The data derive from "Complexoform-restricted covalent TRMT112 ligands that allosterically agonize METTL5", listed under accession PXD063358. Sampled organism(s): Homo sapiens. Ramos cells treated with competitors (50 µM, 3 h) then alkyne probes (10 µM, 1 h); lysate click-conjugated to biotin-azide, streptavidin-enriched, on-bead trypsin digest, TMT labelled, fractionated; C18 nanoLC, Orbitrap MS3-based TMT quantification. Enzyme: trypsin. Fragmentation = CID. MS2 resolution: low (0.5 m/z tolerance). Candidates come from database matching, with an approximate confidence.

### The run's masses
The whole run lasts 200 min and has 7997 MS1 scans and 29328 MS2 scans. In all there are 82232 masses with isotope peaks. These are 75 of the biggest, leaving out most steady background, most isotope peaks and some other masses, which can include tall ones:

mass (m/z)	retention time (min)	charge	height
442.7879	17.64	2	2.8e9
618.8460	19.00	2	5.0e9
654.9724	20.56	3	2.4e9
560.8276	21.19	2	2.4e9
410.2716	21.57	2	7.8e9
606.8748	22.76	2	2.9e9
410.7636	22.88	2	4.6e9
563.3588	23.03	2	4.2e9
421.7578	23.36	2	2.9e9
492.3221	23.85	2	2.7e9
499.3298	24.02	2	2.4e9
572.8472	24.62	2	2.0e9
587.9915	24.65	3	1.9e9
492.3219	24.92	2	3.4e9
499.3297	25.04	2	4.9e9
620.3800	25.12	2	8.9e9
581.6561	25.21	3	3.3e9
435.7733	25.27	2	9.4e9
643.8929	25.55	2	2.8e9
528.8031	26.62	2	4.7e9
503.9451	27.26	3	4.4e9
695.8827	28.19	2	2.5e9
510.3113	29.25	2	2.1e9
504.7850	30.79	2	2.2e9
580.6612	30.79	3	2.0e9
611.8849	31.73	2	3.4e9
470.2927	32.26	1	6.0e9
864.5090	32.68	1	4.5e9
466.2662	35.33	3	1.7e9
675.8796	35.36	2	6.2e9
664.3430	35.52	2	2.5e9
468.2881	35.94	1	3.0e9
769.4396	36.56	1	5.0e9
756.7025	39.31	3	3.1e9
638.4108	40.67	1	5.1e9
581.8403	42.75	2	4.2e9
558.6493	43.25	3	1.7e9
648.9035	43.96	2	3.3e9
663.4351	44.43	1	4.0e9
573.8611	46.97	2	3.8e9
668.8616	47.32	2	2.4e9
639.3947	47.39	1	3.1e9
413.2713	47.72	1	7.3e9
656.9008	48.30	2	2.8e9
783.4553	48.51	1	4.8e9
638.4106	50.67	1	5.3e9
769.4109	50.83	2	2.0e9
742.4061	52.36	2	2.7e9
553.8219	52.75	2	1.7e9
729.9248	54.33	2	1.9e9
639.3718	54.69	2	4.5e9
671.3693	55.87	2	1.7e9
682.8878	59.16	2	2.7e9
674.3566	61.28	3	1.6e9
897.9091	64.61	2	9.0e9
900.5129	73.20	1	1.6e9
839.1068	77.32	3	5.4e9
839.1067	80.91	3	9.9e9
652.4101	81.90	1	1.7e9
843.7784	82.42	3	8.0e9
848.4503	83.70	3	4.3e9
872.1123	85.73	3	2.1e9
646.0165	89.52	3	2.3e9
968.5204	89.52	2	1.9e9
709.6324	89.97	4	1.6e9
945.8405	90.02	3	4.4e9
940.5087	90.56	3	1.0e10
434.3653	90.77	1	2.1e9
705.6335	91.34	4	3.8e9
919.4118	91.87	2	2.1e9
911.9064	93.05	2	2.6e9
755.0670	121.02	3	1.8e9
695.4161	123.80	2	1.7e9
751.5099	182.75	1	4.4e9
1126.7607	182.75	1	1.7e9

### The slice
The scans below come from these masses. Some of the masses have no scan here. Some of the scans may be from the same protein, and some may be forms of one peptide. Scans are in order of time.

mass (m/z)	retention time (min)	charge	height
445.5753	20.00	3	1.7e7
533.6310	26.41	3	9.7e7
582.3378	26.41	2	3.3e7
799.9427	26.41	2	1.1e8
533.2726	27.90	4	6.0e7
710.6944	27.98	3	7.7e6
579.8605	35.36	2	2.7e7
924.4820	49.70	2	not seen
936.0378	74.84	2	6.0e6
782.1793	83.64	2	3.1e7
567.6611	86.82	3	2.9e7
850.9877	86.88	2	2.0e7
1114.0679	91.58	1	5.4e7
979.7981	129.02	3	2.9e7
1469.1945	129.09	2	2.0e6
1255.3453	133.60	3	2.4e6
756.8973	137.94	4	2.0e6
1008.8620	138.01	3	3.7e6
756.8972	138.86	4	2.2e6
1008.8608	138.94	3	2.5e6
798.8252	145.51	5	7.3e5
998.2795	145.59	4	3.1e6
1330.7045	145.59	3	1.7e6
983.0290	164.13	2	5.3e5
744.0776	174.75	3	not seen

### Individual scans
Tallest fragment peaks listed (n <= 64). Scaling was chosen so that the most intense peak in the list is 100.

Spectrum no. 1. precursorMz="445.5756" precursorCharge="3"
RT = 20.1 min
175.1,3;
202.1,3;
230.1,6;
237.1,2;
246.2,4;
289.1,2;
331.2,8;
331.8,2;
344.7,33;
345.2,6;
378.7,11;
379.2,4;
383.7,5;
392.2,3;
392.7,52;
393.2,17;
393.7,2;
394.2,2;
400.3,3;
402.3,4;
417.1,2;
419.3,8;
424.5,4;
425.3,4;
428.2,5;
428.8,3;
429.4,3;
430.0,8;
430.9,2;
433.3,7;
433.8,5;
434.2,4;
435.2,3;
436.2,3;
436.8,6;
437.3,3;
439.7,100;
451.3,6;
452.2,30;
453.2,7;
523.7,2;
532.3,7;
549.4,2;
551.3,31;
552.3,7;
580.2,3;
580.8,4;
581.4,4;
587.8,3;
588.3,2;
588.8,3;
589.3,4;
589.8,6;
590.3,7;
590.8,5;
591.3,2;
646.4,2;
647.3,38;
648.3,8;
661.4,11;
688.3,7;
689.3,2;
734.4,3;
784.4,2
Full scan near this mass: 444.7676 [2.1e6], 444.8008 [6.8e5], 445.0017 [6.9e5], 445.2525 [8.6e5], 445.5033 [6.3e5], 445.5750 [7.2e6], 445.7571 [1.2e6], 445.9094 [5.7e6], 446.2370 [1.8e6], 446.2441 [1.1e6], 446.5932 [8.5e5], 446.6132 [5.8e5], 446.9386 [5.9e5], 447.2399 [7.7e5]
Peak identities: y1 at 175.1, y2 at 289.1, y5^2 at 344.7, b4^2 at 392.7, y6^2 at 402.3, b1 at 419.3, precursor-18^3 at 439.7, y3 at 452.2, y3 M+1 at 453.2, b2 at 532.3, y4 at 551.3, y4 M+1 at 552.3, b7^2 at 580.8, b3 at 647.3, b3 M+1 at 648.3, y5 at 688.3, y5 M+1 at 689.3, b4 at 784.4
Leading candidate: [+304.2071]-NLDHVYNR [high]
Protein: Leukocyte antigen CD37 (CD37, P11049)

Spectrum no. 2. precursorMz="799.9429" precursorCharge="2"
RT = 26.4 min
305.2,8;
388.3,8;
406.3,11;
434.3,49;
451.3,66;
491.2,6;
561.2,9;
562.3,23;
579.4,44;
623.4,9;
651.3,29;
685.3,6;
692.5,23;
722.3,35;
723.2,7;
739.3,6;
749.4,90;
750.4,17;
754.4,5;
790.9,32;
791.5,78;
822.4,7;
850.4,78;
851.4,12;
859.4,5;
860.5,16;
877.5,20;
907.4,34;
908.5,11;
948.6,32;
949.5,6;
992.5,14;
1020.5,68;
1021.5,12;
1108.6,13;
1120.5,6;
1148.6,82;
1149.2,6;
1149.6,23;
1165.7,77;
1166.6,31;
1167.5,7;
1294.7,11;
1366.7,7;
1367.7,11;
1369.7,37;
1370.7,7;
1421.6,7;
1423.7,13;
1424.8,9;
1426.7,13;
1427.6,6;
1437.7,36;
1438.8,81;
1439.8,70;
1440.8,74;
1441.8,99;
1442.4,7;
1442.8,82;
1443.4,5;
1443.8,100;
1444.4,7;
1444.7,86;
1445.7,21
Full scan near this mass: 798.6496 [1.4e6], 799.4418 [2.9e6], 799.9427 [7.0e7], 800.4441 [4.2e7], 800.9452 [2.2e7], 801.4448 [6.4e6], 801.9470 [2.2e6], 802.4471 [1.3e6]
Peak identities: a1 at 406.3, b1 at 434.3, y1 at 451.3, b2 at 491.2, y2-17 at 562.3, y2 at 579.4, a3 at 623.4, b3 at 651.3, y3 at 692.5, b4 at 722.3, b4 M+1 at 723.2, y4 at 749.4, y4 M+1 at 750.4, precursor-18^2 at 790.9, a5 at 822.4, b5 at 850.4, b5 M+1 at 851.4, y5-17 at 860.5, y5 at 877.5, b6 at 907.4, b6 M+1 at 908.5, y6 at 948.6, y6 M+1 at 949.5, a7 at 992.5, b7 at 1020.5, b7 M+1 at 1021.5, y7 at 1108.6, a8 at 1120.5, b8 at 1148.6, y8 at 1165.7, y8 M+1 at 1166.6
Leading candidate: [+304.2071]-EGC[+57.0215]AQGLQK[+304.2071] [high]
Protein: Leukocyte antigen CD37 (CD37, P11049)

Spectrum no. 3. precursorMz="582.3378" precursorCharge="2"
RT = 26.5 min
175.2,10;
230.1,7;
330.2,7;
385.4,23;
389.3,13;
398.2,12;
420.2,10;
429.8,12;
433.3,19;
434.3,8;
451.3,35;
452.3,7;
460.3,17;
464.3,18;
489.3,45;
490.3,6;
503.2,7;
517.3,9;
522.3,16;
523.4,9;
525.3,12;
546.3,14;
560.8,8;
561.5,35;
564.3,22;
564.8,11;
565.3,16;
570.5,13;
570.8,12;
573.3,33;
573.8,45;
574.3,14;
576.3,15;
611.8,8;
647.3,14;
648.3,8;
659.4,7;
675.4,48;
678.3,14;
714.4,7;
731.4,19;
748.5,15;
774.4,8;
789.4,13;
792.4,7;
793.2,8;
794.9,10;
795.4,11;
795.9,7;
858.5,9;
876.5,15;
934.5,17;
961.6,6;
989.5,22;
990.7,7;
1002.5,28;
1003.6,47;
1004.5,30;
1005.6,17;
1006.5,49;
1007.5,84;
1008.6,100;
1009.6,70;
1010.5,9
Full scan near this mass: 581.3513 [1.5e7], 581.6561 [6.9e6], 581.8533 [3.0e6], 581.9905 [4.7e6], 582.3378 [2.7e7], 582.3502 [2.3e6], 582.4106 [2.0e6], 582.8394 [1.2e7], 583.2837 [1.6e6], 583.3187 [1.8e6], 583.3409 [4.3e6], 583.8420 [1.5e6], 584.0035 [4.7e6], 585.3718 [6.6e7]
Peak identities: y1 at 175.2, b1 at 433.3, y4 at 489.3, y4 M+1 at 490.3, b2 at 546.3, precursor-18^2 at 573.3, a3 at 647.3, b3 at 675.4, y6-17 at 714.4, y6 at 731.4, b4 at 789.4, b5-18 at 858.5, b5 at 876.5, a6 at 961.6, b6 at 989.5, b6 M+1 at 990.7
Leading candidate: [+304.2071]-QLENSLR [fairly high]
Protein: Ribosomal biogenesis protein LAS1L (LAS1L, Q9Y4W2)

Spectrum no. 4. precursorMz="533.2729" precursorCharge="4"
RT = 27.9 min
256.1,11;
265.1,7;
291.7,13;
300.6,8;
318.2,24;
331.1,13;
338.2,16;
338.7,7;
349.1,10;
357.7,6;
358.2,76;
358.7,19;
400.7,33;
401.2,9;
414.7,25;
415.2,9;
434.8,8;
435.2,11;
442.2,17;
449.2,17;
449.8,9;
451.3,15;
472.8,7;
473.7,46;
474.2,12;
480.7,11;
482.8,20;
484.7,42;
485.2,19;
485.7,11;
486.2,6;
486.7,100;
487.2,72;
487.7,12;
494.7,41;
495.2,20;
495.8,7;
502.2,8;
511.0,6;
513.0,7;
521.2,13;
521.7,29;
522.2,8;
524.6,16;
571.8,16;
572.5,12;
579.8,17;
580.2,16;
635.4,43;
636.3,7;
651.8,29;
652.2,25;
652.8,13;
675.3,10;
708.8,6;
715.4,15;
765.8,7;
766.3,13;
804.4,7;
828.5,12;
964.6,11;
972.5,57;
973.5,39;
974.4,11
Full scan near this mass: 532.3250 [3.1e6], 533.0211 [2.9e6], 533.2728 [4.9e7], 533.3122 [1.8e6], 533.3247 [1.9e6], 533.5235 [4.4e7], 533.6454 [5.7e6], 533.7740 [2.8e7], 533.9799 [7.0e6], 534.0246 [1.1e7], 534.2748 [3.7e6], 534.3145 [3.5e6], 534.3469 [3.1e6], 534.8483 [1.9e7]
Peak identities: b2^2 at 265.1, b3^2 at 300.6, y2 at 338.2, b4^2 or y9^3 at 358.2, b5^2 at 414.7, y11^3 at 435.2, b1 at 442.2, y3 at 451.3, y12^3 at 472.8, y8^2 at 486.7, b6^2 at 494.7, y10^2 at 571.8, b8^2 at 579.8, y11^2 at 651.8, y5 at 675.3, y12^2 at 708.8, b4 at 715.4, y13^2 at 766.3, y6 at 804.4, b5 at 828.5, y8 at 972.5, y8 M+1 at 973.5
Leading candidate: [+304.2071]-HSADIC[+57.0215]AVPAESHIYR [high]
Protein: Leukocyte antigen CD37 (CD37, P11049)

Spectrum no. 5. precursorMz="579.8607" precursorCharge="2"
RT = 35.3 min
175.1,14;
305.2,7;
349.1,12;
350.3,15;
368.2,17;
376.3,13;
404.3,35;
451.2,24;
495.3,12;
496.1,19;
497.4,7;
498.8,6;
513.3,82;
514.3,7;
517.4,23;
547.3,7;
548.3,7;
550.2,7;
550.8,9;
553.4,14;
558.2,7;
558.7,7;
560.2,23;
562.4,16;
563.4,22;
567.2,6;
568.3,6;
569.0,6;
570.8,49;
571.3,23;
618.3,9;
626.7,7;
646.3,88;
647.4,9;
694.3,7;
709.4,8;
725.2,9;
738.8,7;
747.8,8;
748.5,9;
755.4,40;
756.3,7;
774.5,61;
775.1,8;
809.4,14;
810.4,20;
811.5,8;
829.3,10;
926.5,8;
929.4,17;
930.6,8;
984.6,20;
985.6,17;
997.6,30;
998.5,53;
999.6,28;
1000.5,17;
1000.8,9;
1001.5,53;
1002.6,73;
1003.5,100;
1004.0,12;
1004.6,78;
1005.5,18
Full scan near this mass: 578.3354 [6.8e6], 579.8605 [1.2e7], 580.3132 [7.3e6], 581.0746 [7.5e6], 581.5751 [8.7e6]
Peak identities: y1 at 175.1, y3-17 at 368.2, a1 at 376.3, b1 at 404.3, y4-18 at 495.3, y4 at 513.3, y4 M+1 at 514.3, b2 at 517.4, precursor-18^2 at 570.8, a3 at 618.3, b3 at 646.3, b3 M+1 at 647.4, y6 at 755.4, y6 M+1 at 756.3, b4 at 774.5, b6 at 984.6
Leading candidate: [+304.2071]-VIEQPIR [fairly high]
Protein: Symplekin (SYMPK, Q92797)

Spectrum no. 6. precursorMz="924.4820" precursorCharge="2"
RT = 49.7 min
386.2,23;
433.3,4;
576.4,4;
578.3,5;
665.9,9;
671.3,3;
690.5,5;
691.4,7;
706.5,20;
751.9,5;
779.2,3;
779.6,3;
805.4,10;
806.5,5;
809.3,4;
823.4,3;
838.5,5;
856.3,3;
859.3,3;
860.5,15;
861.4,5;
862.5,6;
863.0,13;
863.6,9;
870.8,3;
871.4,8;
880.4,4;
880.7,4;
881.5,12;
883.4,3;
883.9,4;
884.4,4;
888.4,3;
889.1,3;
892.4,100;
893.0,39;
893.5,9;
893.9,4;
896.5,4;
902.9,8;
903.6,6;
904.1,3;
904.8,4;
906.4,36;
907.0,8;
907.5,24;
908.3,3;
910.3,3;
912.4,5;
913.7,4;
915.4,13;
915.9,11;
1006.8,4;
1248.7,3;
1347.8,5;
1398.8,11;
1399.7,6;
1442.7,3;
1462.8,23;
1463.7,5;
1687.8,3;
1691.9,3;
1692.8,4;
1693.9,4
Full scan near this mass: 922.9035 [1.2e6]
Peak identities: y3 at 386.2, b1 at 433.3, y6 at 671.3, y8-18 at 823.4, b5 at 860.5, b5 M+1 at 861.4, precursor-18^2 at 915.4, b9 at 1248.7, b10 at 1347.8, y13-17 at 1398.8, y13-17 M+1 at 1399.7, b11 at 1462.8, b11 M+1 at 1463.7
Leading candidate: [+304.2071]-QNLAEM[+15.9949]GLAVDPNR [fairly high]
Protein: Nucleolar protein 16 (NOP16, Q9Y3C1)

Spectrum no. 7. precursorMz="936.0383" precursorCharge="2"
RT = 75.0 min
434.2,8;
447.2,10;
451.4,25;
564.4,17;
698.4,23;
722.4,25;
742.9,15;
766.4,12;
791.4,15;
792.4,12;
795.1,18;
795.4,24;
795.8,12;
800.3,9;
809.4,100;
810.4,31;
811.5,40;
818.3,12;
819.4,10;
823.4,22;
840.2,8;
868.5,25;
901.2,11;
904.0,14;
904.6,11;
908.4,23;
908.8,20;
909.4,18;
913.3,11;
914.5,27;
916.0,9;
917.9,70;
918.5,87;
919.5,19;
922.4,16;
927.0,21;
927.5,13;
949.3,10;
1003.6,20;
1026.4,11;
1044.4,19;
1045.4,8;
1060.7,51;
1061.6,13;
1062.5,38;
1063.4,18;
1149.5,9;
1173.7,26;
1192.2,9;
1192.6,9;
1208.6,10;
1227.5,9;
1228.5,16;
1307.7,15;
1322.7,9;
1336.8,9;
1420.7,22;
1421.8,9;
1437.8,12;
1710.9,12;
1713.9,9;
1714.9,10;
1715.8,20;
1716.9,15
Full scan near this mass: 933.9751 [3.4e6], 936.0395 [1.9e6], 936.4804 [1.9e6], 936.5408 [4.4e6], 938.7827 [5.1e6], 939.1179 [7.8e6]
Peak identities: b1 at 434.2, y1 at 451.4, y2 at 564.4, b3 at 698.4, b4 at 811.5, b5 at 868.5, precursor-18^2 at 927.0, y6 at 1003.6, y7 at 1060.7, y8 at 1173.7, b8 at 1208.6, b9 at 1307.7, y9 at 1336.8, b10 at 1420.7, b10 M+1 at 1421.8, y10 at 1437.8
Leading candidate: [+304.2071]-ETYLGPNEVLK[+304.2071] [high]
Protein: Protein TASOR (TASOR, Q9UK61)

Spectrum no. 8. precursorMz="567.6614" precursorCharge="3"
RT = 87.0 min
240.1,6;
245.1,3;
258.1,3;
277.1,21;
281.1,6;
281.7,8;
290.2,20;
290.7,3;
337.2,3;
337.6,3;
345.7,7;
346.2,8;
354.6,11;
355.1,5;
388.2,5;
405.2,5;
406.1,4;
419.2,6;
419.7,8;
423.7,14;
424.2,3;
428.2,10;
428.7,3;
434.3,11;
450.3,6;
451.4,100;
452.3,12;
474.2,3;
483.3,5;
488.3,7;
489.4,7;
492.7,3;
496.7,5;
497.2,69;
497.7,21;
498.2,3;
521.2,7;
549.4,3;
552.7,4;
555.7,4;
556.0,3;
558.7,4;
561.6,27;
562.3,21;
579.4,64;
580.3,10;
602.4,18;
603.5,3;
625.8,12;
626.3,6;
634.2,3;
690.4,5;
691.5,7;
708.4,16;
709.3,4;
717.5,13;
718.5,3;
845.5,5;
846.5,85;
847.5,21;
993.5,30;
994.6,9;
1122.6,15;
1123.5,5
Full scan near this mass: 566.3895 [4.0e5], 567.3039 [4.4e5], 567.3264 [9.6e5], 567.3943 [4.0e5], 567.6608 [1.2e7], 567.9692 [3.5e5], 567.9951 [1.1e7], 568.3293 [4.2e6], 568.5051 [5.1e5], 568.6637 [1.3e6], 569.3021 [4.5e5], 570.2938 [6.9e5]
Peak identities: y2^2 at 290.2, y3^2 at 354.6, b5^2 at 423.7, y4^2 at 428.2, y1-17 at 434.3, y1 at 451.4, y1 M+1 at 452.3, b2 at 489.4, y5^2 at 492.7, b6^2 at 497.2, y2 at 579.4, y2 M+1 at 580.3, b3 at 602.4, b3 M+1 at 603.5, b8^2 at 625.8, y3-18 at 690.4, y3 at 708.4, y3 M+1 at 709.3, b4 at 717.5, b4 M+1 at 718.5, b5 at 846.5, b5 M+1 at 847.5, b6 at 993.5, b6 M+1 at 994.6, b7 at 1122.6, b7 M+1 at 1123.5
Leading candidate: [+304.2071]-AIIDEFEQK[+304.2071] [high]
Protein: Condensin complex subunit 1 (NCAPD2, Q15021)

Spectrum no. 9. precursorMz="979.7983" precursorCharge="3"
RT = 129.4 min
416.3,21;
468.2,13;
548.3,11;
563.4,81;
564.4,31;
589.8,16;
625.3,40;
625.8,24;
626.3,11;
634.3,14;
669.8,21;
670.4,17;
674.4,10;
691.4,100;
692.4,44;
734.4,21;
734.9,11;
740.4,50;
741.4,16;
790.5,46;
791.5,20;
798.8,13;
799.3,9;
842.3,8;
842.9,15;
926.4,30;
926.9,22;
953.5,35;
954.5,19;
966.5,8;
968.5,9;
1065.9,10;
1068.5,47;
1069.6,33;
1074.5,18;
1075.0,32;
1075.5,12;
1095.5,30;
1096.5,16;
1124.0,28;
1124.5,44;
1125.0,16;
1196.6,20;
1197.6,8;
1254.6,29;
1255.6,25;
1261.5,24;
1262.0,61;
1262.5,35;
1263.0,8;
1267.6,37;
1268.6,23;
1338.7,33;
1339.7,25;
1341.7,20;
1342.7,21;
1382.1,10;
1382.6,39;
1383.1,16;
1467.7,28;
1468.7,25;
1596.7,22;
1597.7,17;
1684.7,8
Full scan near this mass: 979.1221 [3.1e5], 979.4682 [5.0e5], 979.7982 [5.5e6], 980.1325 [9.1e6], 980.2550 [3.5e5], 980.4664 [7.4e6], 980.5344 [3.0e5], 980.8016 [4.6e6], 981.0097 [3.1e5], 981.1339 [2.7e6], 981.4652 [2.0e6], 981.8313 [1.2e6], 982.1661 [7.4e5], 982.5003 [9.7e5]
Peak identities: y3 at 416.3, b1 at 468.2, y4 at 563.4, y4 M+1 at 564.4, b9^2 at 634.3, b10^2 at 669.8, y5-17 at 674.4, y5 at 691.4, y5 M+1 at 692.4, b11^2 at 734.4, b4 at 740.4, b4 M+1 at 741.4, y6 at 790.5, y6 M+1 at 791.5, b12^2 at 798.8, b13^2 at 842.9, b14-18^2 at 926.4, y7 at 953.5, y7 M+1 at 954.5, b6 at 966.5, y8 at 1068.5, y8 M+1 at 1069.6, b16^2 at 1075.0, b7 at 1095.5, b7 M+1 at 1096.5, b17^2 at 1124.5, b8 at 1196.6, b8 M+1 at 1197.6, y9 at 1254.6, y9 M+1 at 1255.6, b19^2 at 1262.0, b9 at 1267.6, b9 M+1 at 1268.6, b10 at 1338.7, b10 M+1 at 1339.7, y10 at 1341.7, y10 M+1 at 1342.7, b21^2 at 1382.6, b11 at 1467.7, b11 M+1 at 1468.7, b12 at 1596.7, b12 M+1 at 1597.7
Leading candidate: [+304.2071]-YGTNPEETAAEESWDYVQFQLR [high]
Protein: Leukocyte antigen CD37 (CD37, P11049)

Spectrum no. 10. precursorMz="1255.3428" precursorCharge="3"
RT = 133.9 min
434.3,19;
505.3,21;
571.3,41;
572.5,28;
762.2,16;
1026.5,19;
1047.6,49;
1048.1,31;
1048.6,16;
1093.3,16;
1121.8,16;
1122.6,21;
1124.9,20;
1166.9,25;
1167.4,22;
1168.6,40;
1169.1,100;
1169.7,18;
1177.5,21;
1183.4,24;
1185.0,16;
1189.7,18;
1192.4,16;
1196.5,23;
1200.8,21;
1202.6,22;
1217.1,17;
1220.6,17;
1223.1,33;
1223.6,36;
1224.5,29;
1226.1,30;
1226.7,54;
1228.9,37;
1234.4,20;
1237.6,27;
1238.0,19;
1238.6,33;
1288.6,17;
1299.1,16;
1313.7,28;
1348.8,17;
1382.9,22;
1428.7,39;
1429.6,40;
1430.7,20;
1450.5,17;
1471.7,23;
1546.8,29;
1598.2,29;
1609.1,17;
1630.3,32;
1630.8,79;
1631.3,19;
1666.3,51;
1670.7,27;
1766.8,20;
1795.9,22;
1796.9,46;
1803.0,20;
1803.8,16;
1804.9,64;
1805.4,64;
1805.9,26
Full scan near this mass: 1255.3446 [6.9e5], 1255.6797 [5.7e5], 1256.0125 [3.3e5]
Peak identities: b1 at 434.3, b2 at 505.3, y5 at 571.3, y20^2 at 1047.6, b20^2 at 1167.4, y22^2 at 1169.1, y23^2 at 1226.7, b10 at 1313.7, b11 at 1428.7, b11 M+1 at 1429.6, y29^2 at 1546.8, y31^2 at 1630.8, y32^2 at 1666.3, b13 at 1670.7, b32^2 at 1795.9
Leading candidate: [+304.2071]-EAPAGPLEEDDLEPLTLAPAPAPRPPQ[+0.9840]DLIGLR [medium]
Protein: Symplekin (SYMPK, Q92797), if the peptide is right

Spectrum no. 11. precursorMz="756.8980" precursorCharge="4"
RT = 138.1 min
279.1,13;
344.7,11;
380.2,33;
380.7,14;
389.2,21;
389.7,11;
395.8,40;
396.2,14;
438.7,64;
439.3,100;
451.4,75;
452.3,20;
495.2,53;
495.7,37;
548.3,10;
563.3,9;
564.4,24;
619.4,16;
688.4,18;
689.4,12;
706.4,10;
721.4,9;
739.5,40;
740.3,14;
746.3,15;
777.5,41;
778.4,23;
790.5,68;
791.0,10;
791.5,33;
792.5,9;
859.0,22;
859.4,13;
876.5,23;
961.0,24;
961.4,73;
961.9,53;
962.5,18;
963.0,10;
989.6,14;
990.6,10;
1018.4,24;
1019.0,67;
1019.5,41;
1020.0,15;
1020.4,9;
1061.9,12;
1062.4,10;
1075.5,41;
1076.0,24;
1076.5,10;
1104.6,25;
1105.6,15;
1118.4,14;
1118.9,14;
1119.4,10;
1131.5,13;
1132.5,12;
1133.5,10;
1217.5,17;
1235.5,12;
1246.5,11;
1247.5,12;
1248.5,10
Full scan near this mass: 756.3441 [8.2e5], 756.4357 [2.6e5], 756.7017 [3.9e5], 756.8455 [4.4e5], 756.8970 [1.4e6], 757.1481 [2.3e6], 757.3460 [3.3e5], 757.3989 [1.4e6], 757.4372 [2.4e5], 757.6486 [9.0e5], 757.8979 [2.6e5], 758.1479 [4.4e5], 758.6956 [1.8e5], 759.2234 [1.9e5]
Peak identities: y4^2 at 395.8, y1 at 451.4, y1 M+1 at 452.3, b3 at 548.3, y2 at 564.4, b4 at 619.4, b5-18 at 688.4, b5 at 706.4, b12-18^2 at 721.4, b6 at 777.5, b6 M+1 at 778.4, y4 at 790.5, b7 at 876.5, y13^2 at 961.4, b8 at 989.6, b8 M+1 at 990.6, y14^2 at 1019.0, y15^2 at 1075.5, b9 at 1104.6, b9 M+1 at 1105.6
Leading candidate: [+304.2071]-TAAASAVLDPEEEWEAM[+15.9949]LPELK[+304.2071] [high]
Protein: Condensin complex subunit 1 (NCAPD2, Q15021)

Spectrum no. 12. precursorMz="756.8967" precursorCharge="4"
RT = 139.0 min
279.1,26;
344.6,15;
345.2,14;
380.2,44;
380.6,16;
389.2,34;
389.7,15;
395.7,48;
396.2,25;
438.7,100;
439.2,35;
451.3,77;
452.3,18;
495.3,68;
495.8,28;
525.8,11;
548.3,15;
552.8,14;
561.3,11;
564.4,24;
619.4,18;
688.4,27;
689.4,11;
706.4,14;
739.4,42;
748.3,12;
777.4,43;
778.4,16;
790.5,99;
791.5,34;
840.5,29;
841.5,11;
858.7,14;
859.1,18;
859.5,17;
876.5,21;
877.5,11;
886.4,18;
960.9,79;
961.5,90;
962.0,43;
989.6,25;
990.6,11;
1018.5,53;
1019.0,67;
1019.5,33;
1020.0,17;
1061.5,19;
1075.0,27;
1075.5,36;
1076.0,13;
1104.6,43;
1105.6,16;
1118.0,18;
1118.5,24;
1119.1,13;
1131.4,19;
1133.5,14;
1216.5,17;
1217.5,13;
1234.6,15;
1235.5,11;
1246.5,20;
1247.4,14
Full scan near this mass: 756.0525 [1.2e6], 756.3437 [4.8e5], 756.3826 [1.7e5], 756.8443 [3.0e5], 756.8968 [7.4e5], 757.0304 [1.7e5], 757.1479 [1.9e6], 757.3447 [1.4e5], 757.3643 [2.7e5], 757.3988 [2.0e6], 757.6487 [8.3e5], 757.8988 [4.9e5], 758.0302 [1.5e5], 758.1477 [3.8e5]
Same precursor as scan 11. Recurring here: scan 11's b9, y1, y2, y4, y4^2, y13^2, y14^2 and y15^2.
Peak identities: y4^2 at 395.7, y1 at 451.3, y1 M+1 at 452.3, y6^2 at 525.8, b3 at 548.3, y2 at 564.4, b4 at 619.4, b5-18 at 688.4, b5-18 M+1 at 689.4, b5 at 706.4, b6 at 777.4, b6 M+1 at 778.4, y4 at 790.5, y4 M+1 at 791.5, b7 at 876.5, b7 M+1 at 877.5, y13^2 at 961.5, b8 at 989.6, b8 M+1 at 990.6, y14^2 at 1018.5, b17^2 at 1061.5, y15^2 at 1075.5, b9 at 1104.6, b9 M+1 at 1105.6, b18^2 at 1118.5
Leading candidate: [+304.2071]-TAAASAVLDPEEEWEAM[+15.9949]LPELK[+304.2071] [high]
Protein: Condensin complex subunit 1 (NCAPD2, Q15021)

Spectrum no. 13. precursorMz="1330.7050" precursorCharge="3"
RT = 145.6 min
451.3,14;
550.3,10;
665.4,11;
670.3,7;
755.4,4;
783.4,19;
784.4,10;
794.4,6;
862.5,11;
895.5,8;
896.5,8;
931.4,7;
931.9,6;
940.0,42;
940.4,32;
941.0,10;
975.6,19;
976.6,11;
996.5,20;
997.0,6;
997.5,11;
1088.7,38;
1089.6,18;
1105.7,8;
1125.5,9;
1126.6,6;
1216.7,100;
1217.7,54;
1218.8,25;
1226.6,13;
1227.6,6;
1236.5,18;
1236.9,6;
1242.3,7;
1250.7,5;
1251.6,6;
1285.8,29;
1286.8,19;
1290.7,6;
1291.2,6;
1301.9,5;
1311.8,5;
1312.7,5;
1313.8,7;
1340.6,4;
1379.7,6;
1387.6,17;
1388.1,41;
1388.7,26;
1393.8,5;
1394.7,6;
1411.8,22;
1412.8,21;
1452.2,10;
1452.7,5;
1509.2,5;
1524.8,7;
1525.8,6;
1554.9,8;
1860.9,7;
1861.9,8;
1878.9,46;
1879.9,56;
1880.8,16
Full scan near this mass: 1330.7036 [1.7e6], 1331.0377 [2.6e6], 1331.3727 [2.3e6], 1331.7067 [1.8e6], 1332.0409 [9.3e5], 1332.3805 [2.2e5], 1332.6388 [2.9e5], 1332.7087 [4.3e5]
Peak identities: y1 at 451.3, y2 at 550.3, y3 at 665.4, y4 at 794.4, b5 at 862.5, y5 at 895.5, y14^2 at 940.0, b6 at 975.6, b6 M+1 at 976.6, y6 at 996.5, y15^2 at 997.0, b7 at 1088.7, b7 M+1 at 1089.6, y7 at 1125.5, y7 M+1 at 1126.6, b8 at 1216.7, b8 M+1 at 1217.7, y8 at 1226.6, y8 M+1 at 1227.6, a9 at 1301.9, b9-18 at 1311.8, b9-17 at 1312.7, y9 at 1340.6, y22^2 at 1388.1, y10-18 at 1393.8, y10-17 at 1394.7, y10 at 1411.8, y10 M+1 at 1412.8, y11 at 1524.8, y11 M+1 at 1525.8, b11 at 1554.9, y14-18 at 1860.9, y14-17 at 1861.9, y14 at 1878.9, y14 M+1 at 1879.9
Leading candidate: [+304.2071]-STLQQLLQLPQGEEEIPEQIANTETTEDVK[+304.2071] [high]
Protein: Condensin complex subunit 1 (NCAPD2, Q15021)

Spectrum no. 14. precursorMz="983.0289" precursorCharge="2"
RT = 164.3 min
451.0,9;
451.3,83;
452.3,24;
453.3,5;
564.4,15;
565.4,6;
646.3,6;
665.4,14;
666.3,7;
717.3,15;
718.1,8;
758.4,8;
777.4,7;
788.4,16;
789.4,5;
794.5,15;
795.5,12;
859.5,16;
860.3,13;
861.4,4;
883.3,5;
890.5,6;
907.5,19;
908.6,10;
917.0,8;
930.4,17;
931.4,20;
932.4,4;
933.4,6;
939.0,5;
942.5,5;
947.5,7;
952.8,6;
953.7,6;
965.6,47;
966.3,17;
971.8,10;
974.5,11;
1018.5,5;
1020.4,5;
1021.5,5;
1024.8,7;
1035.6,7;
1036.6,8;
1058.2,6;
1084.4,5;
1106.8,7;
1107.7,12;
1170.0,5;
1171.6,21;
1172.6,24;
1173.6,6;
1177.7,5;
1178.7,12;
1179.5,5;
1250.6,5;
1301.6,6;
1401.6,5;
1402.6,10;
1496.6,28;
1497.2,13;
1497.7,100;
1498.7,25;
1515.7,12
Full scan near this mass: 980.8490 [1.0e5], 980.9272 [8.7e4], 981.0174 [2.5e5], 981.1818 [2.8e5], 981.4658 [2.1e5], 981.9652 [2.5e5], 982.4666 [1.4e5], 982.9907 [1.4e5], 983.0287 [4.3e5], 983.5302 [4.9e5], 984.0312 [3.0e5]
Peak identities: y1 at 451.3, y1 M+1 at 452.3, y2 at 564.4, y2 M+1 at 565.4, b5 at 646.3, y3 at 665.4, y3 M+1 at 666.3, b6 at 717.3, b6 M+1 at 718.1, y4-17 at 777.4, b7 at 788.4, b7 M+1 at 789.4, y4 at 794.5, b8 at 859.5, y5-17 at 890.5, y5 at 907.5, y5 M+1 at 908.6, b9 at 930.4, y6-17 at 1018.5, y6 at 1035.6, y7 at 1106.8, b11 at 1171.6, y8 at 1177.7, b13 at 1401.6, b14-17 at 1497.7, b14-17 M+1 at 1498.7
Leading candidate: [+42.0106]-M[+15.9949]EVVEAAAAQLETLK[+304.2071] [high]
Protein: H/ACA ribonucleoprotein complex non-core subunit NAF1 (NAF1, Q96HR8)

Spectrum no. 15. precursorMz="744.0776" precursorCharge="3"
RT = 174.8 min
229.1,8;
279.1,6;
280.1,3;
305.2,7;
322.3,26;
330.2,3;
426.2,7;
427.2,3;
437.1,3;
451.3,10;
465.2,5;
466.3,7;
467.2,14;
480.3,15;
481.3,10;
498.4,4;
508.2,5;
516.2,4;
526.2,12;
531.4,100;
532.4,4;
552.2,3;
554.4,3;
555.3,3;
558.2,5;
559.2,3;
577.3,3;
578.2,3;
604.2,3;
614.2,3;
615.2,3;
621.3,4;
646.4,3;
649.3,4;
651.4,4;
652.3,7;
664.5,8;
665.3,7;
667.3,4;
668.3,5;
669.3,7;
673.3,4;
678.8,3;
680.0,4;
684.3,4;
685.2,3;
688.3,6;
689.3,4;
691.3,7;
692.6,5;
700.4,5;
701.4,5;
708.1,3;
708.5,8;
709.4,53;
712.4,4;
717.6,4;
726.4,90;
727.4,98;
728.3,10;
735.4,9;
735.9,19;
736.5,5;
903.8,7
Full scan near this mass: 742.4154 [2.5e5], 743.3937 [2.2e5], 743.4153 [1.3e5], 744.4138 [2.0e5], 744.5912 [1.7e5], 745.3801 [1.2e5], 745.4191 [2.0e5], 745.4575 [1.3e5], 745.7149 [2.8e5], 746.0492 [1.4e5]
Peak identities: nothing assigned
Leading candidate: no peptide assigned

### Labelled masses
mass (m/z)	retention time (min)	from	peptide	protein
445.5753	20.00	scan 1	[+304.2071]-NLDHVYNR	CD37
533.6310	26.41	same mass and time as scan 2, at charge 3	[+304.2071]-EGC[+57.0215]AQGLQK[+304.2071]	CD37
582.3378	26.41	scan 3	[+304.2071]-QLENSLR	LAS1L
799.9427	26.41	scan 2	[+304.2071]-EGC[+57.0215]AQGLQK[+304.2071]	CD37
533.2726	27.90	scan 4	[+304.2071]-HSADIC[+57.0215]AVPAESHIYR	CD37
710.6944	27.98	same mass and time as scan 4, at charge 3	[+304.2071]-HSADIC[+57.0215]AVPAESHIYR	CD37
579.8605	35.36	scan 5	[+304.2071]-VIEQPIR	SYMPK
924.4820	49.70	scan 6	[+304.2071]-QNLAEM[+15.9949]GLAVDPNR	NOP16
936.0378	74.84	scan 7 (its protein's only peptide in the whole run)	[+304.2071]-ETYLGPNEVLK[+304.2071]	TASOR (rests on one peptide)
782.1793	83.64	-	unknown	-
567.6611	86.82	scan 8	[+304.2071]-AIIDEFEQK[+304.2071]	NCAPD2
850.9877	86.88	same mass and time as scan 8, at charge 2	[+304.2071]-AIIDEFEQK[+304.2071]	NCAPD2
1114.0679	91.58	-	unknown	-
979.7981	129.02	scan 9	[+304.2071]-YGTNPEETAAEESWDYVQFQLR	CD37
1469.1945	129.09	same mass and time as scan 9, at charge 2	[+304.2071]-YGTNPEETAAEESWDYVQFQLR	CD37
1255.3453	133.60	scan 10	[+304.2071]-EAPAGPLEEDDLEPLTLAPAPAPRPPQ[+0.9840]DLIGLR (uncertain)	SYMPK, if the peptide is right
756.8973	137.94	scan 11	[+304.2071]-TAAASAVLDPEEEWEAM[+15.9949]LPELK[+304.2071]	NCAPD2
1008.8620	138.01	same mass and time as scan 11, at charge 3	[+304.2071]-TAAASAVLDPEEEWEAM[+15.9949]LPELK[+304.2071]	NCAPD2
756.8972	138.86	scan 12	[+304.2071]-TAAASAVLDPEEEWEAM[+15.9949]LPELK[+304.2071]	NCAPD2
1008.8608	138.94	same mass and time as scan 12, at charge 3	[+304.2071]-TAAASAVLDPEEEWEAM[+15.9949]LPELK[+304.2071]	NCAPD2
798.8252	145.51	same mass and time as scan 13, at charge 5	[+304.2071]-STLQQLLQLPQGEEEIPEQIANTETTEDVK[+304.2071]	NCAPD2
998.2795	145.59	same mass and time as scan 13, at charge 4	[+304.2071]-STLQQLLQLPQGEEEIPEQIANTETTEDVK[+304.2071]	NCAPD2
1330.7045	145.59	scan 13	[+304.2071]-STLQQLLQLPQGEEEIPEQIANTETTEDVK[+304.2071]	NCAPD2
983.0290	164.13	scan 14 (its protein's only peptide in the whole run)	[+42.0106]-M[+15.9949]EVVEAAAAQLETLK[+304.2071]	NAF1 (rests on one peptide)
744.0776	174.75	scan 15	unknown	-

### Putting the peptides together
- Scans 1, 2, 4 and 9: 4 peptides of Leukocyte antigen CD37 (CD37, P11049). These scans cover residues 130-151, 212-236 and 269-276 of its 281 residues.
- Scans 8, 11, 12 and 13: 3 peptides of Condensin complex subunit 1 (NCAPD2, Q15021). These scans cover residues 466-517 and 1280-1288 of its 1401 residues.